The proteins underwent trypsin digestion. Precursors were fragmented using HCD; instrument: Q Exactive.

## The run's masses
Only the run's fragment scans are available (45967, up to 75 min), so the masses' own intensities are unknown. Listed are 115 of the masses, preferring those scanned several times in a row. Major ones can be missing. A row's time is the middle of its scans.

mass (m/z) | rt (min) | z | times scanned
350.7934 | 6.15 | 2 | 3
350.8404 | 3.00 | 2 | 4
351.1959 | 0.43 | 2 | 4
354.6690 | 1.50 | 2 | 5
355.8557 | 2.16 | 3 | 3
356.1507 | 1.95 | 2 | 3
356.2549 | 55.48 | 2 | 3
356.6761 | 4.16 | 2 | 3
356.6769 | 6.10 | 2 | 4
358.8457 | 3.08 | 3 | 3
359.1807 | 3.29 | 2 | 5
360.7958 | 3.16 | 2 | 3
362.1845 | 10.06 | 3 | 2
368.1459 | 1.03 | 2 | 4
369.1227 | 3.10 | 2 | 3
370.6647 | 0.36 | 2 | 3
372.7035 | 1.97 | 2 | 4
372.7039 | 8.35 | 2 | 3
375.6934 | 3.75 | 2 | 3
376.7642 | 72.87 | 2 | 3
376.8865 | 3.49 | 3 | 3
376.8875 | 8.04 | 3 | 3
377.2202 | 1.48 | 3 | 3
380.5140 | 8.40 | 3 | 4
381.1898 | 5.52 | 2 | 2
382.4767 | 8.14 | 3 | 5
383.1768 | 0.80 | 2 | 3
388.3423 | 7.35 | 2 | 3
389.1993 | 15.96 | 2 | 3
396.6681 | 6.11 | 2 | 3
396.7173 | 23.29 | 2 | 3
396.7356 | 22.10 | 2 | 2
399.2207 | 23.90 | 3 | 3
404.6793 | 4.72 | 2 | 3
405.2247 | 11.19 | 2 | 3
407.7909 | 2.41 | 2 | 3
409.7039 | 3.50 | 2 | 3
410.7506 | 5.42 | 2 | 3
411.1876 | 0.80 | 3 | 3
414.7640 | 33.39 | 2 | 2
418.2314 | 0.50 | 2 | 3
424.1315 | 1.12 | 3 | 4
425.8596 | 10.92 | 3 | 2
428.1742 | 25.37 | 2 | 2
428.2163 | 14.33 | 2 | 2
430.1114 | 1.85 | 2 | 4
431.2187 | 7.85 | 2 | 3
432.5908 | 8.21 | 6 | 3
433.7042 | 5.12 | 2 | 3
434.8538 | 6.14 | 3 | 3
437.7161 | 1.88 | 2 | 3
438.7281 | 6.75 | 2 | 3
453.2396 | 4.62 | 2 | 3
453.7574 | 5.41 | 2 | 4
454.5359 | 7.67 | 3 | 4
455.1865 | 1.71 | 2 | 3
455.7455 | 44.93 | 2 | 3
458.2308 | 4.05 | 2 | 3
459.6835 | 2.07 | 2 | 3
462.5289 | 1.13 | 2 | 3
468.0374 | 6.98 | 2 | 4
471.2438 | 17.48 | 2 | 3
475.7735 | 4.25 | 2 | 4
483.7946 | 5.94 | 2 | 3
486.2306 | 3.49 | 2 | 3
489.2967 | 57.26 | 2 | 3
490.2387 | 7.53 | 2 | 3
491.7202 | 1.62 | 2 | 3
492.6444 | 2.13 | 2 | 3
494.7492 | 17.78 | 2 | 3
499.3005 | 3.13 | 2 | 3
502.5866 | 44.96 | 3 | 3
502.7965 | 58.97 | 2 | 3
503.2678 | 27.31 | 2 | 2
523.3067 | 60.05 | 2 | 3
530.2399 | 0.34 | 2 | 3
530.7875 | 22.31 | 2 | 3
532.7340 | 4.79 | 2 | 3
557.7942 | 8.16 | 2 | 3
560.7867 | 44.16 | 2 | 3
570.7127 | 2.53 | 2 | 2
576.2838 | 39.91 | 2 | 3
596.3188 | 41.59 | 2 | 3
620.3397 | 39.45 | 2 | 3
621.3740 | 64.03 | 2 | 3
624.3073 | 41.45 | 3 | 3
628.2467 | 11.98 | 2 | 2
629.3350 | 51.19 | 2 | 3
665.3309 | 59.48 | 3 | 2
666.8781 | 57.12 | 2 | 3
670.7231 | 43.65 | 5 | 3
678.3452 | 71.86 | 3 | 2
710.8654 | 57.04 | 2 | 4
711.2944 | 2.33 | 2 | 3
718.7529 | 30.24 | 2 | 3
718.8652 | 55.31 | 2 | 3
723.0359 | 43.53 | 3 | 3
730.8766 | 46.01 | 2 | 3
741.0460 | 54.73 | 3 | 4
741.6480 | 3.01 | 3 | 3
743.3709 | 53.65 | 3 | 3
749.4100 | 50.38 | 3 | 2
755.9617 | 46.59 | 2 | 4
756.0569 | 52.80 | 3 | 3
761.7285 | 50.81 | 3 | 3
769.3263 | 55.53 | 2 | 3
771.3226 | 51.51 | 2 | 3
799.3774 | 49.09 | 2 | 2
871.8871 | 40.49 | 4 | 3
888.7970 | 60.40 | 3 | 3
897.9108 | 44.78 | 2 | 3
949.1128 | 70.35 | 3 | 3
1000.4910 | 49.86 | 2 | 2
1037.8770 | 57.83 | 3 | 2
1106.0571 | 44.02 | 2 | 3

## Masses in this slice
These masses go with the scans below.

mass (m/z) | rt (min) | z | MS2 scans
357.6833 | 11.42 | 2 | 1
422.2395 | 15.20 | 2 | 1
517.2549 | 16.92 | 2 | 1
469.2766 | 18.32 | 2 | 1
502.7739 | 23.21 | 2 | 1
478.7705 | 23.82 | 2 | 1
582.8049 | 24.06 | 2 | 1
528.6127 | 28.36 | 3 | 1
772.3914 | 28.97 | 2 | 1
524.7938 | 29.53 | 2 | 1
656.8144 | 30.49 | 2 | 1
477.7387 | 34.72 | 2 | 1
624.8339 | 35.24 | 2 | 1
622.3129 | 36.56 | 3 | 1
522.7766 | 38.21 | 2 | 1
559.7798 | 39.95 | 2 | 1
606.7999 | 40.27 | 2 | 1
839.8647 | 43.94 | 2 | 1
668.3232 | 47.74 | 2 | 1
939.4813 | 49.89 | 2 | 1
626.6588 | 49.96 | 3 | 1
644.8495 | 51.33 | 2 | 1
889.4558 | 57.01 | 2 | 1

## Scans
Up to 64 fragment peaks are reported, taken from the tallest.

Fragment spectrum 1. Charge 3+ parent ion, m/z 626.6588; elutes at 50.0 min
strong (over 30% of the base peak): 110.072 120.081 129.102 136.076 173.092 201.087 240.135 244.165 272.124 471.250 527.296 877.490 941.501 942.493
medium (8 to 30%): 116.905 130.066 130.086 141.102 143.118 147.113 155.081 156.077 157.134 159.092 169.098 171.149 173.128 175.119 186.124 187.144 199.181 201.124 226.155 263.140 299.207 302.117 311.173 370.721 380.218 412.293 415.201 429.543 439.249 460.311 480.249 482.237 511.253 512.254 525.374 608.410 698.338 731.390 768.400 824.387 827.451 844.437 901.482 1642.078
Peak annotations: 147.113: y_1 | 244.165: y_2 | 527.296: y_4 | 844.437: y_7 | 941.501: y_8 | 471.250: y_8++ | 768.400: y_16++ | 201.087: b_2 | 272.124: b_3 | 511.253: b_6 | 824.387: b_11 | 129.102: y_1-H2O | 130.086: y_1-NH3 | 226.155: y_2-H2O | 877.490: y_8-CH4SO | 439.249: y_8-CH4SO++ | 173.092: a_2 | 240.135: internal-AAP | 302.117: internal-PGM[Oxidation] | 311.173: internal-AAPA | 415.201: internal-LPGM[Oxidation] | 512.254: internal-PGM[Oxidation]LP | 159.092: W immonium
Suggested sequence: AEAAPAAAGGGLPGM[Oxidation]LPWPK (prob. 0.99)

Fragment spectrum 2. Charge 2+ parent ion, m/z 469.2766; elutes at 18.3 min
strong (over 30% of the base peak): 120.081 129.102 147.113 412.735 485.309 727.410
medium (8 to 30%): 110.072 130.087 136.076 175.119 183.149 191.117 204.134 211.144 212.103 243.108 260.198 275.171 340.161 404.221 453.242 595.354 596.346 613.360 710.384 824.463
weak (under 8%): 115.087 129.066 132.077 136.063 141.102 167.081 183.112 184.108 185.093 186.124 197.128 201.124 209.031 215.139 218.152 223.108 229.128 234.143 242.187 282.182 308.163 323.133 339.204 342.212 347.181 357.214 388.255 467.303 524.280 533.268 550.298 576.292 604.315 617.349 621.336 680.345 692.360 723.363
Peak annotations: 147.113: y_1 | 204.134: y_2 | 275.171: y_3 | 388.255: y_4 | 485.309: y_5 | 727.410: y_7 | 824.463: y_8 | 412.735: y_8++ | 211.144: b_2 | 453.242: b_4 | 550.298: b_5 | 129.102: y_1-H2O | 130.087: y_1-NH3 | 186.124: y_2-H2O | 596.346: y_6-NH3 | 710.384: y_7-NH3 | 404.221: y_8-NH3++ | 308.163: b_3-NH3 | 533.268: b_5-NH3 | 183.149: a_2 | 129.066: internal-AG | 184.108: internal-PN-CO | 212.103: internal-PN | 243.108: internal-NQ | 282.182: internal-PLA | 339.204: internal-QPL | 340.161: internal-PNQ | 621.336: internal-PNQPLA
Suggested sequence: LPNQPLAGK (prob. 0.99)

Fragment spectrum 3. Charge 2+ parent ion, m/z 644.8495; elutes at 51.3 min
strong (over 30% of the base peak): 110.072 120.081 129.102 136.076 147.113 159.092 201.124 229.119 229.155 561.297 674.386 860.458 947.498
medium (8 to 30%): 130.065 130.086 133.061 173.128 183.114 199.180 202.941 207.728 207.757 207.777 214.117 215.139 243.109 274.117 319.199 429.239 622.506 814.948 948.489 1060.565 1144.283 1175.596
Peak annotations: 147.113: y_1 | 319.199: y_3 | 561.297: y_5 | 674.386: y_6 | 860.458: y_7 | 947.498: y_8 | 1060.565: y_9 | 1175.596: y_10 | 229.119: b_2 | 429.239: b_4 | 129.102: y_1-H2O | 130.086: y_1-NH3 | 201.124: a_2 | 243.109: internal-NQ | 274.117: internal-SW | 159.092: W immonium
Suggested sequence: IDLSWLNQTAK (prob. 0.65); alternatively IDLSWINQTAK (prob. 0.35)
I/L variants: identical fragment masses.

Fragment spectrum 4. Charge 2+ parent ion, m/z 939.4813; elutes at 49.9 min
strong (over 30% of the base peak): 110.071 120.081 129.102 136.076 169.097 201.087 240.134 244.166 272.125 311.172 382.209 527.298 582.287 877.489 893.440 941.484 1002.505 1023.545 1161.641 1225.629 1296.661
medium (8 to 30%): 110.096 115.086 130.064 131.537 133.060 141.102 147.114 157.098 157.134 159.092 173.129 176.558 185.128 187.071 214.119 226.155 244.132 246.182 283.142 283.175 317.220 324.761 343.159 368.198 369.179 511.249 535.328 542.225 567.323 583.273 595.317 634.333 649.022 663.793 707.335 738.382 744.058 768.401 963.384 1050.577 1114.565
Same neutral mass as scan 1, in a different charge state and at about the same time. Shared peaks include that scan's b_2, b_3, b_6, y_1, y_2, y_4, y_8 and y_16++.
Peak annotations: 147.114: y_1 | 244.166: y_2 | 527.298: y_4 | 941.484: y_8 | 1225.629: y_12 | 1296.661: y_13 | 768.401: y_16++ | 201.087: b_2 | 272.125: b_3 | 343.159: b_4 | 511.249: b_6 | 582.287: b_7 | 129.102: y_1-H2O | 226.155: y_2-H2O | 877.489: y_8-CH4SO | 1161.641: y_12-CH4SO | 244.132: a_3 | 214.119: internal-AAA | 240.134: internal-AAP | 311.172: internal-AAPA | 369.179: internal-EAAP | 159.092: W immonium
Suggested sequence: AEAAPAAAGGGLPGM[Oxidation]LPWPK (prob. 0.98)

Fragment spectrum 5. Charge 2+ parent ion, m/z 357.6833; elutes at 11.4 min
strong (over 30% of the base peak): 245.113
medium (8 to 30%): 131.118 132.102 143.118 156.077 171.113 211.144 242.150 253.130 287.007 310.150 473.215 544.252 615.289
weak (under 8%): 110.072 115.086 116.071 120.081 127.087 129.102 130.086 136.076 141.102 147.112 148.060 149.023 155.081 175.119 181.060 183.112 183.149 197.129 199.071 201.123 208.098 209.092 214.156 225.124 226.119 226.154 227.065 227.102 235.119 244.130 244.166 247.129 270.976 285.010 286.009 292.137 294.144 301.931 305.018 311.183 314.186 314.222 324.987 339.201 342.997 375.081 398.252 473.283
Peak annotations: 156.077: y_1 | 253.130: y_2 | 310.150: y_3 | 473.215: y_4 | 544.252: y_5 | 615.289: y_6 | 171.113: b_2 | 242.150: b_3 | 235.119: y_2-H2O | 143.118: a_2 | 214.156: a_3 | 110.072: H immonium | 136.076: Y immonium
Suggested sequence: VAAYGPH (prob. 0.99)

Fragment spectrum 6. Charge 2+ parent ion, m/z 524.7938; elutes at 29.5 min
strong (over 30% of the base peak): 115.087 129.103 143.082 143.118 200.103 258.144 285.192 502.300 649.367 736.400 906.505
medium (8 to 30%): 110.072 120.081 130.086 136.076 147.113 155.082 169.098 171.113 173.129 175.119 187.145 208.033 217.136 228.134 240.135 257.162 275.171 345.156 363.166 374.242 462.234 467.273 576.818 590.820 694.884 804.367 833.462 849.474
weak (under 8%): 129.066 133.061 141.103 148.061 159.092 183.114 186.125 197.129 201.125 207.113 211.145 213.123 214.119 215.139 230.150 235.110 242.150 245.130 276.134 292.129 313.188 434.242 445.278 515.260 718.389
Peak annotations: 147.113: y_1 | 275.171: y_2 | 374.242: y_3 | 445.278: y_4 | 502.300: y_5 | 649.367: y_6 | 736.400: y_7 | 906.505: y_9 | 143.082: b_2 | 200.103: b_3 | 313.188: b_4 | 129.103: y_1-H2O | 130.086: y_1-NH3 | 257.162: y_2-H2O | 258.144: y_2-NH3 | 718.389: y_7-H2O | 115.087: a_2 | 285.192: a_4 | 129.066: internal-AG | 143.118: internal-GL-CO | 171.113: internal-GL | 173.129: internal-LS-CO | 183.114: internal-LS-H2O | 201.125: internal-LS | 228.134: internal-VQ | 242.150: internal-AGL | 276.134: internal-FGA | 292.129: internal-SFG | 363.166: internal-SFGA | 120.081: F immonium
Suggested sequence: AAGLSFGAVQK (prob. 0.99)

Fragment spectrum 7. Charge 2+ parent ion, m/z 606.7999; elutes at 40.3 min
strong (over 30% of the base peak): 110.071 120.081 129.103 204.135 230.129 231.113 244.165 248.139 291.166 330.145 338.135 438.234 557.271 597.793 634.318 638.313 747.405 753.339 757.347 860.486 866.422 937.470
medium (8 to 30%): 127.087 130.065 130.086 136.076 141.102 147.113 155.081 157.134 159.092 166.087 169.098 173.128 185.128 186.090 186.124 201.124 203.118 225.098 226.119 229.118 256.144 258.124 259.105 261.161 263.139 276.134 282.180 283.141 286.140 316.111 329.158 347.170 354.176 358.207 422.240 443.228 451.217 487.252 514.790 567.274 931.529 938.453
Peak annotations: 147.113: y_1 | 204.135: y_2 | 291.166: y_3 | 438.234: y_4 | 567.274: y_5 | 638.313: y_6 | 753.339: y_7 | 866.422: y_8 | 937.470: y_9 | 276.134: b_2 | 347.170: b_3 | 129.103: y_1-H2O | 130.086: y_1-NH3 | 186.124: y_2-H2O | 258.124: b_2-H2O | 259.105: b_2-NH3 | 329.158: b_3-H2O | 330.145: b_3-NH3 | 443.228: b_4-NH3 | 557.271: b_5-H2O | 757.347: b_7-H2O | 248.139: a_2 | 597.793: precursor-H2O++ | 157.134: internal-AL-CO | 185.128: internal-AL | 201.124: internal-LD-CO | 229.118: internal-LD | 316.111: internal-DAE | 120.081: F immonium
Suggested sequence: QFALDAEFSGK (prob. 0.99)
Likely also present: AGGPALLFENPK (2+), giving 244.165: y_2 | 283.141: b_4 | 354.176: b_5 | 358.207: y_3 | 487.252: y_4 | 634.318: y_5 | 747.405: y_6 | 860.486: y_7 | 931.529: y_8

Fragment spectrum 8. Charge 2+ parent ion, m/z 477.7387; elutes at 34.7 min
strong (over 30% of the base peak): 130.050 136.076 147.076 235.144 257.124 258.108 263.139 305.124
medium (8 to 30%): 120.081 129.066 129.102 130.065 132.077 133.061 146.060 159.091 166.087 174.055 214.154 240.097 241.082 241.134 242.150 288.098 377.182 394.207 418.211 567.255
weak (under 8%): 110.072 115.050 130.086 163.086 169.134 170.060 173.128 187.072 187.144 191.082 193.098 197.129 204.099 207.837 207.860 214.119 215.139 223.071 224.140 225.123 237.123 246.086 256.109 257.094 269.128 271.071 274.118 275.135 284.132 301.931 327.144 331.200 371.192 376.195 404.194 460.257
Peak annotations: no assignments
Suggested sequence: not identified

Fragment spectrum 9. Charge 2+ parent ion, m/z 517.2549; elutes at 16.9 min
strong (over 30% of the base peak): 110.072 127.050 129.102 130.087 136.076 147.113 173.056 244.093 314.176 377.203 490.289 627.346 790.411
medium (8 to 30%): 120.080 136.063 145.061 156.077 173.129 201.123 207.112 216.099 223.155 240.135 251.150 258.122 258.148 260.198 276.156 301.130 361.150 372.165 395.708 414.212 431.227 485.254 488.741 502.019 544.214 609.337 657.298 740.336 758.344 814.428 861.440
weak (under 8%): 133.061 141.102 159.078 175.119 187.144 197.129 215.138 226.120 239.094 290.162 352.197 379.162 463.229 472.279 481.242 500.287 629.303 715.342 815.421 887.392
Peak annotations: 147.113: y_1 | 276.156: y_2 | 377.203: y_3 | 490.289: y_4 | 627.346: y_5 | 314.176: y_5++ | 790.411: y_6 | 395.708: y_6++ | 861.440: y_7 | 431.227: y_7++ | 488.741: y_8++ | 173.056: b_2 | 244.093: b_3 | 544.214: b_5 | 657.298: b_6 | 758.344: b_7 | 887.392: b_8 | 129.102: y_1-H2O | 130.087: y_1-NH3 | 258.148: y_2-H2O | 472.279: y_4-H2O | 609.337: y_5-H2O | 740.336: b_7-H2O | 145.061: a_2 | 216.099: a_3 | 629.303: a_6 | 187.144: internal-IT-CO | 197.129: internal-IT-H2O | 215.138: internal-IT | 223.155: internal-HI-CO | 251.150: internal-HI | 301.130: internal-YH | 352.197: internal-HIT | 372.165: internal-AYH | 414.212: internal-YHI | 481.242: internal-HITE | 485.254: internal-AYHI | 110.072: H immonium | 136.076: Y immonium
Suggested sequence: GDAYHITEK (prob. 0.99)

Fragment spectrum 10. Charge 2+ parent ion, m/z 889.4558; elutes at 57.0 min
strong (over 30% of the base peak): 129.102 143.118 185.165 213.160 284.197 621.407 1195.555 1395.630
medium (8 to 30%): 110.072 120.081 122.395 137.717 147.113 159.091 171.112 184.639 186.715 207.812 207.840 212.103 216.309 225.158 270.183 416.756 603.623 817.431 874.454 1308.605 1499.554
Peak annotations: no assignments
Suggested sequence: no peptide assigned

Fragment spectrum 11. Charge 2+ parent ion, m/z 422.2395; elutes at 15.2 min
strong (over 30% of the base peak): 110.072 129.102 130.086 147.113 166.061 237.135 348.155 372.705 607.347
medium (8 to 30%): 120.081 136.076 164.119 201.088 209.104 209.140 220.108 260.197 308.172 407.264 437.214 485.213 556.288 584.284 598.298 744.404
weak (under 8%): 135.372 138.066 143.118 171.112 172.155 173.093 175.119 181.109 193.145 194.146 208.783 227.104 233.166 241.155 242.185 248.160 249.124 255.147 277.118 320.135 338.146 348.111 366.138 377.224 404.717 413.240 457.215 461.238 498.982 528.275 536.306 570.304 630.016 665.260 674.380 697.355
Peak annotations: 147.113: y_1 | 260.197: y_2 | 407.264: y_3 | 536.306: y_4 | 607.347: y_5 | 744.404: y_6 | 372.705: y_6++ | 237.135: b_2 | 308.172: b_3 | 437.214: b_4 | 584.284: b_5 | 129.102: y_1-H2O | 130.086: y_1-NH3 | 242.185: y_2-H2O | 209.140: a_2 | 556.288: a_5 | 173.093: internal-AE-CO | 181.109: internal-HA-CO | 201.088: internal-AE | 209.104: internal-HA | 249.124: internal-EF-CO | 277.118: internal-EF | 320.135: internal-HAE-H2O | 338.146: internal-HAE | 348.155: internal-AEF | 461.238: internal-AEFI | 485.213: internal-HAEF | 110.072: H immonium | 120.081: F immonium
Suggested sequence: VHAEFIK (prob. 0.99)

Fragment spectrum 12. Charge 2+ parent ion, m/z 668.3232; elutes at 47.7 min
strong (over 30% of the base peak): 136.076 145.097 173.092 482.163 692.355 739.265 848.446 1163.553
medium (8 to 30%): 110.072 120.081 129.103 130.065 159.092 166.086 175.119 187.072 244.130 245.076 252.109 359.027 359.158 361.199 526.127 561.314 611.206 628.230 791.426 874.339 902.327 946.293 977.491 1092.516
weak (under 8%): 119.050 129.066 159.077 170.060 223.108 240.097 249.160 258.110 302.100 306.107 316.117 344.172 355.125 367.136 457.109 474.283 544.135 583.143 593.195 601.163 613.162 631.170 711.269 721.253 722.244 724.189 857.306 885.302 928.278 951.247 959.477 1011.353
Peak annotations: 175.119: y_1 | 361.199: y_2 | 474.283: y_3 | 561.314: y_4 | 692.355: y_5 | 791.426: y_6 | 848.446: y_7 | 977.491: y_8 | 1092.516: y_9 | 1163.553: y_10 | 173.092: b_2 | 244.130: b_3 | 359.158: b_4 | 344.172: y_2-NH3 | 959.477: y_8-H2O | 145.097: a_2 | 159.077: internal-AD-CO | 187.072: internal-AD | 245.076: internal-DE | 258.110: internal-AAD | 302.100: internal-DEG | 316.117: internal-ADE | 159.092: W immonium
Suggested sequence: TAADEGVMSLWR (prob. 0.99)

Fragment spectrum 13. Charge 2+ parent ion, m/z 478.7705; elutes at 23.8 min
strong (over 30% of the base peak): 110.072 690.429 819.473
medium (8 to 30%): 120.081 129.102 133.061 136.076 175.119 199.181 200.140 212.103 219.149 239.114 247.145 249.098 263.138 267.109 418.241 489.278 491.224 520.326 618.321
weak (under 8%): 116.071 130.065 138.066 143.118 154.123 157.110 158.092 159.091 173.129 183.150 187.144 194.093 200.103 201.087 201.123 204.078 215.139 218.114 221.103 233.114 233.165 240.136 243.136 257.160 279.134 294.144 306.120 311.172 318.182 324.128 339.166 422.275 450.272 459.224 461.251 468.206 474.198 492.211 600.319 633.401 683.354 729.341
Peak annotations: 175.119: y_1 | 520.326: y_4 | 633.401: y_5 | 690.429: y_6 | 819.473: y_7 | 267.109: b_2 | 324.128: b_3 | 683.354: b_6 | 157.110: y_1-H2O | 158.092: y_1-NH3 | 257.160: y_2-NH3 | 249.098: b_2-H2O | 306.120: b_3-H2O | 239.114: a_2 | 219.149: internal-FV-CO | 247.145: internal-FV | 318.182: internal-GIF | 110.072: H immonium | 120.081: F immonium
Suggested sequence: HEGIFVVR (prob. 0.99)

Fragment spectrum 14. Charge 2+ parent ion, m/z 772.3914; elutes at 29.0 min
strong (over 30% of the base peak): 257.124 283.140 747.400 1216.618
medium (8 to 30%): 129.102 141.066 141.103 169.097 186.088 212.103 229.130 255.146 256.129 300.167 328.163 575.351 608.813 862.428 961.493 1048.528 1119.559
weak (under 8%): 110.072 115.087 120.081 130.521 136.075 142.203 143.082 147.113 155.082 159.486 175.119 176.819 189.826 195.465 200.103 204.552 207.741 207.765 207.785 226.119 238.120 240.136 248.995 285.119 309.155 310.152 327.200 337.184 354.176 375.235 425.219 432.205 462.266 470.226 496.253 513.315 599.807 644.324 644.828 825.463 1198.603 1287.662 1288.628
Peak annotations: 175.119: y_1 | 375.235: y_3 | 462.266: y_4 | 575.351: y_5 | 747.400: y_7 | 862.428: y_8 | 961.493: y_9 | 1048.528: y_10 | 1119.559: y_11 | 1216.618: y_12 | 608.813: y_12++ | 1287.662: y_13 | 644.324: y_13++ | 186.088: b_3 | 257.124: b_4 | 328.163: b_5 | 425.219: b_6 | 496.253: b_7 | 1198.603: y_12-H2O | 599.807: y_12-H2O++ | 310.152: b_5-H2O | 229.130: a_4 | 300.167: a_5 | 115.087: internal-AA-CO | 141.103: internal-AP-CO | 143.082: internal-AA | 169.097: internal-AP | 200.103: internal-GAA | 238.120: internal-PAS-H2O | 240.136: internal-AAP | 256.129: internal-PAS | 470.226: internal-PASVD | 644.828: y_13++ M+1
Suggested sequence: GGAAAPASVDGDLSTVR (prob. 0.99)

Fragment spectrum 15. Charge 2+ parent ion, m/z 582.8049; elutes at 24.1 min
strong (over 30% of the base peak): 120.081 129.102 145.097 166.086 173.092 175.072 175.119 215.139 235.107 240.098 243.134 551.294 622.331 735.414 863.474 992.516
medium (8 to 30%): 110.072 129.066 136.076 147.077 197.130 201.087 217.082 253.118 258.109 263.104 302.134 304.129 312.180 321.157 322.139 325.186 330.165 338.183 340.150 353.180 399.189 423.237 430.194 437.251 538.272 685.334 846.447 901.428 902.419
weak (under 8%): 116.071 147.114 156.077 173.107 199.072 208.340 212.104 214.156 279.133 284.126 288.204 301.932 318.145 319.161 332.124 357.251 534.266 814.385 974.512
Peak annotations: 175.119: y_1 | 338.183: y_2 | 437.251: y_3 | 551.294: y_4 | 622.331: y_5 | 735.414: y_6 | 863.474: y_7 | 992.516: y_8 | 173.092: b_2 | 302.134: b_3 | 430.194: b_4 | 321.157: y_2-NH3 | 534.266: y_4-NH3 | 846.447: y_7-NH3 | 974.512: y_8-H2O | 284.126: b_3-H2O | 145.097: a_2 | 201.087: internal-AE | 240.098: internal-EQ-H2O | 258.109: internal-EQ | 136.076: Y immonium
Suggested sequence: TAEQLANVYR (prob. 0.99)

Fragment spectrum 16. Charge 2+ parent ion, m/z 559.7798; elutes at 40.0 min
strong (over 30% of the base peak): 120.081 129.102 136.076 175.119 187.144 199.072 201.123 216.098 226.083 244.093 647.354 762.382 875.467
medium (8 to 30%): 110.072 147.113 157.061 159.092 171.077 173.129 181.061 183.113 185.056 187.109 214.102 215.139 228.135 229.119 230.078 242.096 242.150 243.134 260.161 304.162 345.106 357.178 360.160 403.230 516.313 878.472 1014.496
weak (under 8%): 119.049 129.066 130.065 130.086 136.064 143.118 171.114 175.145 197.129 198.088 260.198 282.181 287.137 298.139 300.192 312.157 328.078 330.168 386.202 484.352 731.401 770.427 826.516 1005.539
Peak annotations: 175.119: y_1 | 304.162: y_2 | 403.230: y_3 | 516.313: y_4 | 647.354: y_5 | 762.382: y_6 | 875.467: y_7 | 244.093: b_2 | 357.178: b_3 | 287.137: y_2-NH3 | 386.202: y_3-NH3 | 226.083: b_2-H2O | 216.098: a_2 | 201.123: internal-LD-CO | 215.139: internal-EL-CO | 229.119: internal-LD | 243.134: internal-EL | 360.160: internal-LDM
Suggested sequence: NELDMLVER (prob. 0.99)

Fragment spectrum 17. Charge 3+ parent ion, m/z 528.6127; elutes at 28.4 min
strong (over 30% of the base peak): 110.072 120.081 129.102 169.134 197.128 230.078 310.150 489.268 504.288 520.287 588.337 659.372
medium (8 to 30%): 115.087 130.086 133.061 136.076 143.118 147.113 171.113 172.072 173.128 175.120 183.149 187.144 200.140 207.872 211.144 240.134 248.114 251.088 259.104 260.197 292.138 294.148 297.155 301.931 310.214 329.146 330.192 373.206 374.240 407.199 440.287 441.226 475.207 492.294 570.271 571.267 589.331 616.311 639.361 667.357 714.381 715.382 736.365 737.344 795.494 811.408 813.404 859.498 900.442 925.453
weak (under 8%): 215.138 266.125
Peak annotations: 147.113: y_1 | 260.197: y_2 | 374.240: y_3 | 489.268: y_4 | 588.337: y_5 | 659.372: y_6 | 330.192: y_6++ | 310.150: b_3 | 407.199: b_4 | 520.287: b_5 | 667.357: b_6 | 811.408: b_8 | 925.453: b_9 | 129.102: y_1-H2O | 130.086: y_1-NH3 | 813.404: y_8-NH3 | 900.442: y_9-NH3 | 292.138: b_3-H2O | 492.294: a_5 | 639.361: a_6 | 143.118: internal-AV-CO | 171.113: internal-AV | 172.072: internal-GN | 183.149: internal-PI-CO | 211.144: internal-PI | 230.078: internal-DN | 259.104: internal-SGN | 329.146: internal-VDN | 616.311: internal-PIFSGN | 110.072: H immonium | 120.081: F immonium
Suggested sequence: ATHPIFSGNAVDNIK (prob. 0.99)

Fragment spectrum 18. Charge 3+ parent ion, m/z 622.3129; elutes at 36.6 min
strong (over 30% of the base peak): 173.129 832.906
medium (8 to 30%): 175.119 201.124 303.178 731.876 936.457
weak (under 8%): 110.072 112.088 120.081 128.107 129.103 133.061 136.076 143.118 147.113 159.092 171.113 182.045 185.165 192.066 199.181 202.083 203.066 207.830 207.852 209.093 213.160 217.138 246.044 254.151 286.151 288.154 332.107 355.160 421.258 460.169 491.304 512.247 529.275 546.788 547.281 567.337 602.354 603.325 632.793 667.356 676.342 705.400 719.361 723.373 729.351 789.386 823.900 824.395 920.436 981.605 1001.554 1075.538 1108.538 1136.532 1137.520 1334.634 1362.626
Peak annotations: 175.119: y_1 | 303.178: y_2 | 529.275: y_4 | 676.342: y_5 | 936.457: y_7 | 546.788: y_8++ | 603.325: y_9++ | 667.356: y_10++ | 731.876: y_11++ | 789.386: y_12++ | 832.906: y_13++ | 201.124: b_2 | 288.154: b_3 | 286.151: y_2-NH3 | 512.247: y_4-NH3 | 1075.538: y_8-NH3 | 823.900: y_13-H2O++ | 824.395: y_13-NH3++ | 173.129: a_2 | 203.066: internal-SD | 332.107: internal-SDE | 355.160: internal-PEQ | 460.169: internal-SDEQ | 112.088: R-NH3 immonium | 120.081: F immonium | 136.076: Y immonium
Suggested sequence: SISDEQLRPYFPEQR (prob. 0.99)

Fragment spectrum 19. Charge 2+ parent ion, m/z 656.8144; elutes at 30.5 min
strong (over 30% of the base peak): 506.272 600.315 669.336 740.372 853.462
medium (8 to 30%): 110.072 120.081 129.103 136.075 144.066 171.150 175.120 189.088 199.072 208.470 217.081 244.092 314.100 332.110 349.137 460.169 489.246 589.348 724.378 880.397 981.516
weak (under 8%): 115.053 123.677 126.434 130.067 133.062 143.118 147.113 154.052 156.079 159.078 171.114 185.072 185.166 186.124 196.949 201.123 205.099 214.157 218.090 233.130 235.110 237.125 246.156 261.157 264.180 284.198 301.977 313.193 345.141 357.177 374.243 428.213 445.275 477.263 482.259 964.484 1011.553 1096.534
Peak annotations: 175.120: y_1 | 246.156: y_2 | 506.272: y_4 | 669.336: y_5 | 740.372: y_6 | 853.462: y_7 | 981.516: y_8 | 1096.534: y_9 | 217.081: b_2 | 332.110: b_3 | 460.169: b_4 | 489.246: y_4-NH3 | 964.484: y_8-NH3 | 199.072: b_2-H2O | 314.100: b_3-H2O | 189.088: a_2 | 235.110: internal-AY | 244.092: internal-DQ | 345.141: internal-TDQ | 357.177: internal-DQL | 428.213: internal-DQLA | 136.075: Y immonium
Suggested sequence: DTDQLAYPYAR (prob. 0.99)

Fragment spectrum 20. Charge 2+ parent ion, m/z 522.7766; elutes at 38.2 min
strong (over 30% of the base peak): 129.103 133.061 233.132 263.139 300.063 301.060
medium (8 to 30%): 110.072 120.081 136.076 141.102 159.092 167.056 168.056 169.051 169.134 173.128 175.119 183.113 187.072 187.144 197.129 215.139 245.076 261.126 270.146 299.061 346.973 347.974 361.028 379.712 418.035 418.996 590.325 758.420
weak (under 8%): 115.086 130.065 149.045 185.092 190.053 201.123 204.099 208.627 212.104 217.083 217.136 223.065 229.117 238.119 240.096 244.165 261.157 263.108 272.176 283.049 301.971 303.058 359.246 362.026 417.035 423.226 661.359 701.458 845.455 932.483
Peak annotations: no assignments
Suggested sequence: no confident match

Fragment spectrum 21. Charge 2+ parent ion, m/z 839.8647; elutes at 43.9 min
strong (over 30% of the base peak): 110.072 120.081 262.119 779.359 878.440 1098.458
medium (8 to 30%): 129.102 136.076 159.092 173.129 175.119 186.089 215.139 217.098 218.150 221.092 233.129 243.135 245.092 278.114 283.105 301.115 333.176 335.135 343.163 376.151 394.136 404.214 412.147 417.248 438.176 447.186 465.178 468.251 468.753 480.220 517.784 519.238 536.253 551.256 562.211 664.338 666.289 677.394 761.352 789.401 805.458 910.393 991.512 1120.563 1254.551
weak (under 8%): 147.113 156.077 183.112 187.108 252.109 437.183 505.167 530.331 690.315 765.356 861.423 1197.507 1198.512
Peak annotations: 147.113: y_1 | 218.150: y_2 | 333.176: y_3 | 404.214: y_4 | 519.238: y_5 | 779.359: y_7 | 910.393: y_8 | 1098.458: y_10 | 1254.551: y_12 | 262.119: b_2 | 129.102: y_1-H2O | 761.352: y_7-H2O | 447.186: y_8-NH3++ | 245.092: b_2-NH3 | 465.178: b_4-NH3 | 221.092: internal-YG | 278.114: internal-NY | 335.135: internal-NYG | 376.151: internal-PYD | 562.211: internal-PYDAD | 120.081: F immonium | 136.076: Y immonium
Suggested sequence: FNYGVGMMPYDADAK (prob. 0.99)

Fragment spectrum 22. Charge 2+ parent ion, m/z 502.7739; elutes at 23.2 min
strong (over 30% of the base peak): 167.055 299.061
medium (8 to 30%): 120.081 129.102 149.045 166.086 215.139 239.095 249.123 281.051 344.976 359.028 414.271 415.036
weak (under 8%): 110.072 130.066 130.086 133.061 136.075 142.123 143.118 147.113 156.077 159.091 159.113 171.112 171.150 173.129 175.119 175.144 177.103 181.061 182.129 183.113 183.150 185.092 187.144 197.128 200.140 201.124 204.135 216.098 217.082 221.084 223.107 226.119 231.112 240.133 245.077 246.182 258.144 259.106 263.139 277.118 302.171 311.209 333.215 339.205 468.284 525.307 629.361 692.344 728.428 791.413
Peak annotations: 147.113: y_1 | 204.135: y_2 | 414.271: y_4 | 629.361: y_6 | 728.428: y_7 | 277.118: b_2 | 129.102: y_1-H2O | 130.086: y_1-NH3 | 525.307: y_5-NH3 | 259.106: b_2-H2O | 249.123: a_2 | 120.081: F immonium
Suggested sequence: EFVSQPIGK (prob. 0.98)

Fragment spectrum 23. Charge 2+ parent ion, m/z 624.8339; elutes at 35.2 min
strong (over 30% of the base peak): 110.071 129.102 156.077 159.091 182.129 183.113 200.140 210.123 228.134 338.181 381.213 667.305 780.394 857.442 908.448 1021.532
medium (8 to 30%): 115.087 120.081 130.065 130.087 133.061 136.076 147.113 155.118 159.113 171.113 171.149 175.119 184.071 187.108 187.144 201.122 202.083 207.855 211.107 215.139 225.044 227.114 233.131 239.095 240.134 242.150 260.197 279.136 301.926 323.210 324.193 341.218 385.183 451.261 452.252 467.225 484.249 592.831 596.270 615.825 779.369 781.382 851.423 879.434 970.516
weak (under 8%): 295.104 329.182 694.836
Peak annotations: 175.119: y_1 | 338.181: y_2 | 467.225: y_3 | 596.270: y_4 | 667.305: y_5 | 780.394: y_6 | 851.423: y_7 | 908.448: y_8 | 1021.532: y_9 | 228.134: b_2 | 341.218: b_3 | 210.123: b_2-H2O | 211.107: b_2-NH3 | 323.210: b_3-H2O | 324.193: b_3-NH3 | 381.213: b_4-NH3 | 451.261: b_5-H2O | 452.252: b_5-NH3 | 200.140: a_2 | 615.825: precursor-H2O++ | 171.113: internal-LG | 242.150: internal-LGA | 136.076: Y immonium
Suggested sequence: QVLGAIAEEYR (prob. 0.99)

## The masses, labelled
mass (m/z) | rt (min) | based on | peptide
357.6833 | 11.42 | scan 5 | VAAYGPH
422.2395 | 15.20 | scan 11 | VHAEFIK
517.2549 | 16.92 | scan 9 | GDAYHITEK
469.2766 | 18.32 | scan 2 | LPNQPLAGK
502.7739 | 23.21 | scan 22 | EFVSQPIGK
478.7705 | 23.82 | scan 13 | HEGIFVVR
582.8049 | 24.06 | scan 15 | TAEQLANVYR
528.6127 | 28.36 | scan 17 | ATHPIFSGNAVDNIK
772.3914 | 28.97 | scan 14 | GGAAAPASVDGDLSTVR
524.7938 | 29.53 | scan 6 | AAGLSFGAVQK
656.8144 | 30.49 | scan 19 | DTDQLAYPYAR
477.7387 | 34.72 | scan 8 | unknown
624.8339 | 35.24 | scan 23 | QVLGAIAEEYR
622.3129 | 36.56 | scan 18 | SISDEQLRPYFPEQR
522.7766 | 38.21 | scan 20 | unknown
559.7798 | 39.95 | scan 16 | NELDMLVER
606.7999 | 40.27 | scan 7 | QFALDAEFSGK
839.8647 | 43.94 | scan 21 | FNYGVGMMPYDADAK
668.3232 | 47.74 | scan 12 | TAADEGVMSLWR
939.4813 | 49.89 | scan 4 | AEAAPAAAGGGLPGM[Oxidation]LPWPK
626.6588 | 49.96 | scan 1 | AEAAPAAAGGGLPGM[Oxidation]LPWPK
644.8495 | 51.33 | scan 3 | IDLSWLNQTAK (I or L uncertain)
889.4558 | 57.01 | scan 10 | unknown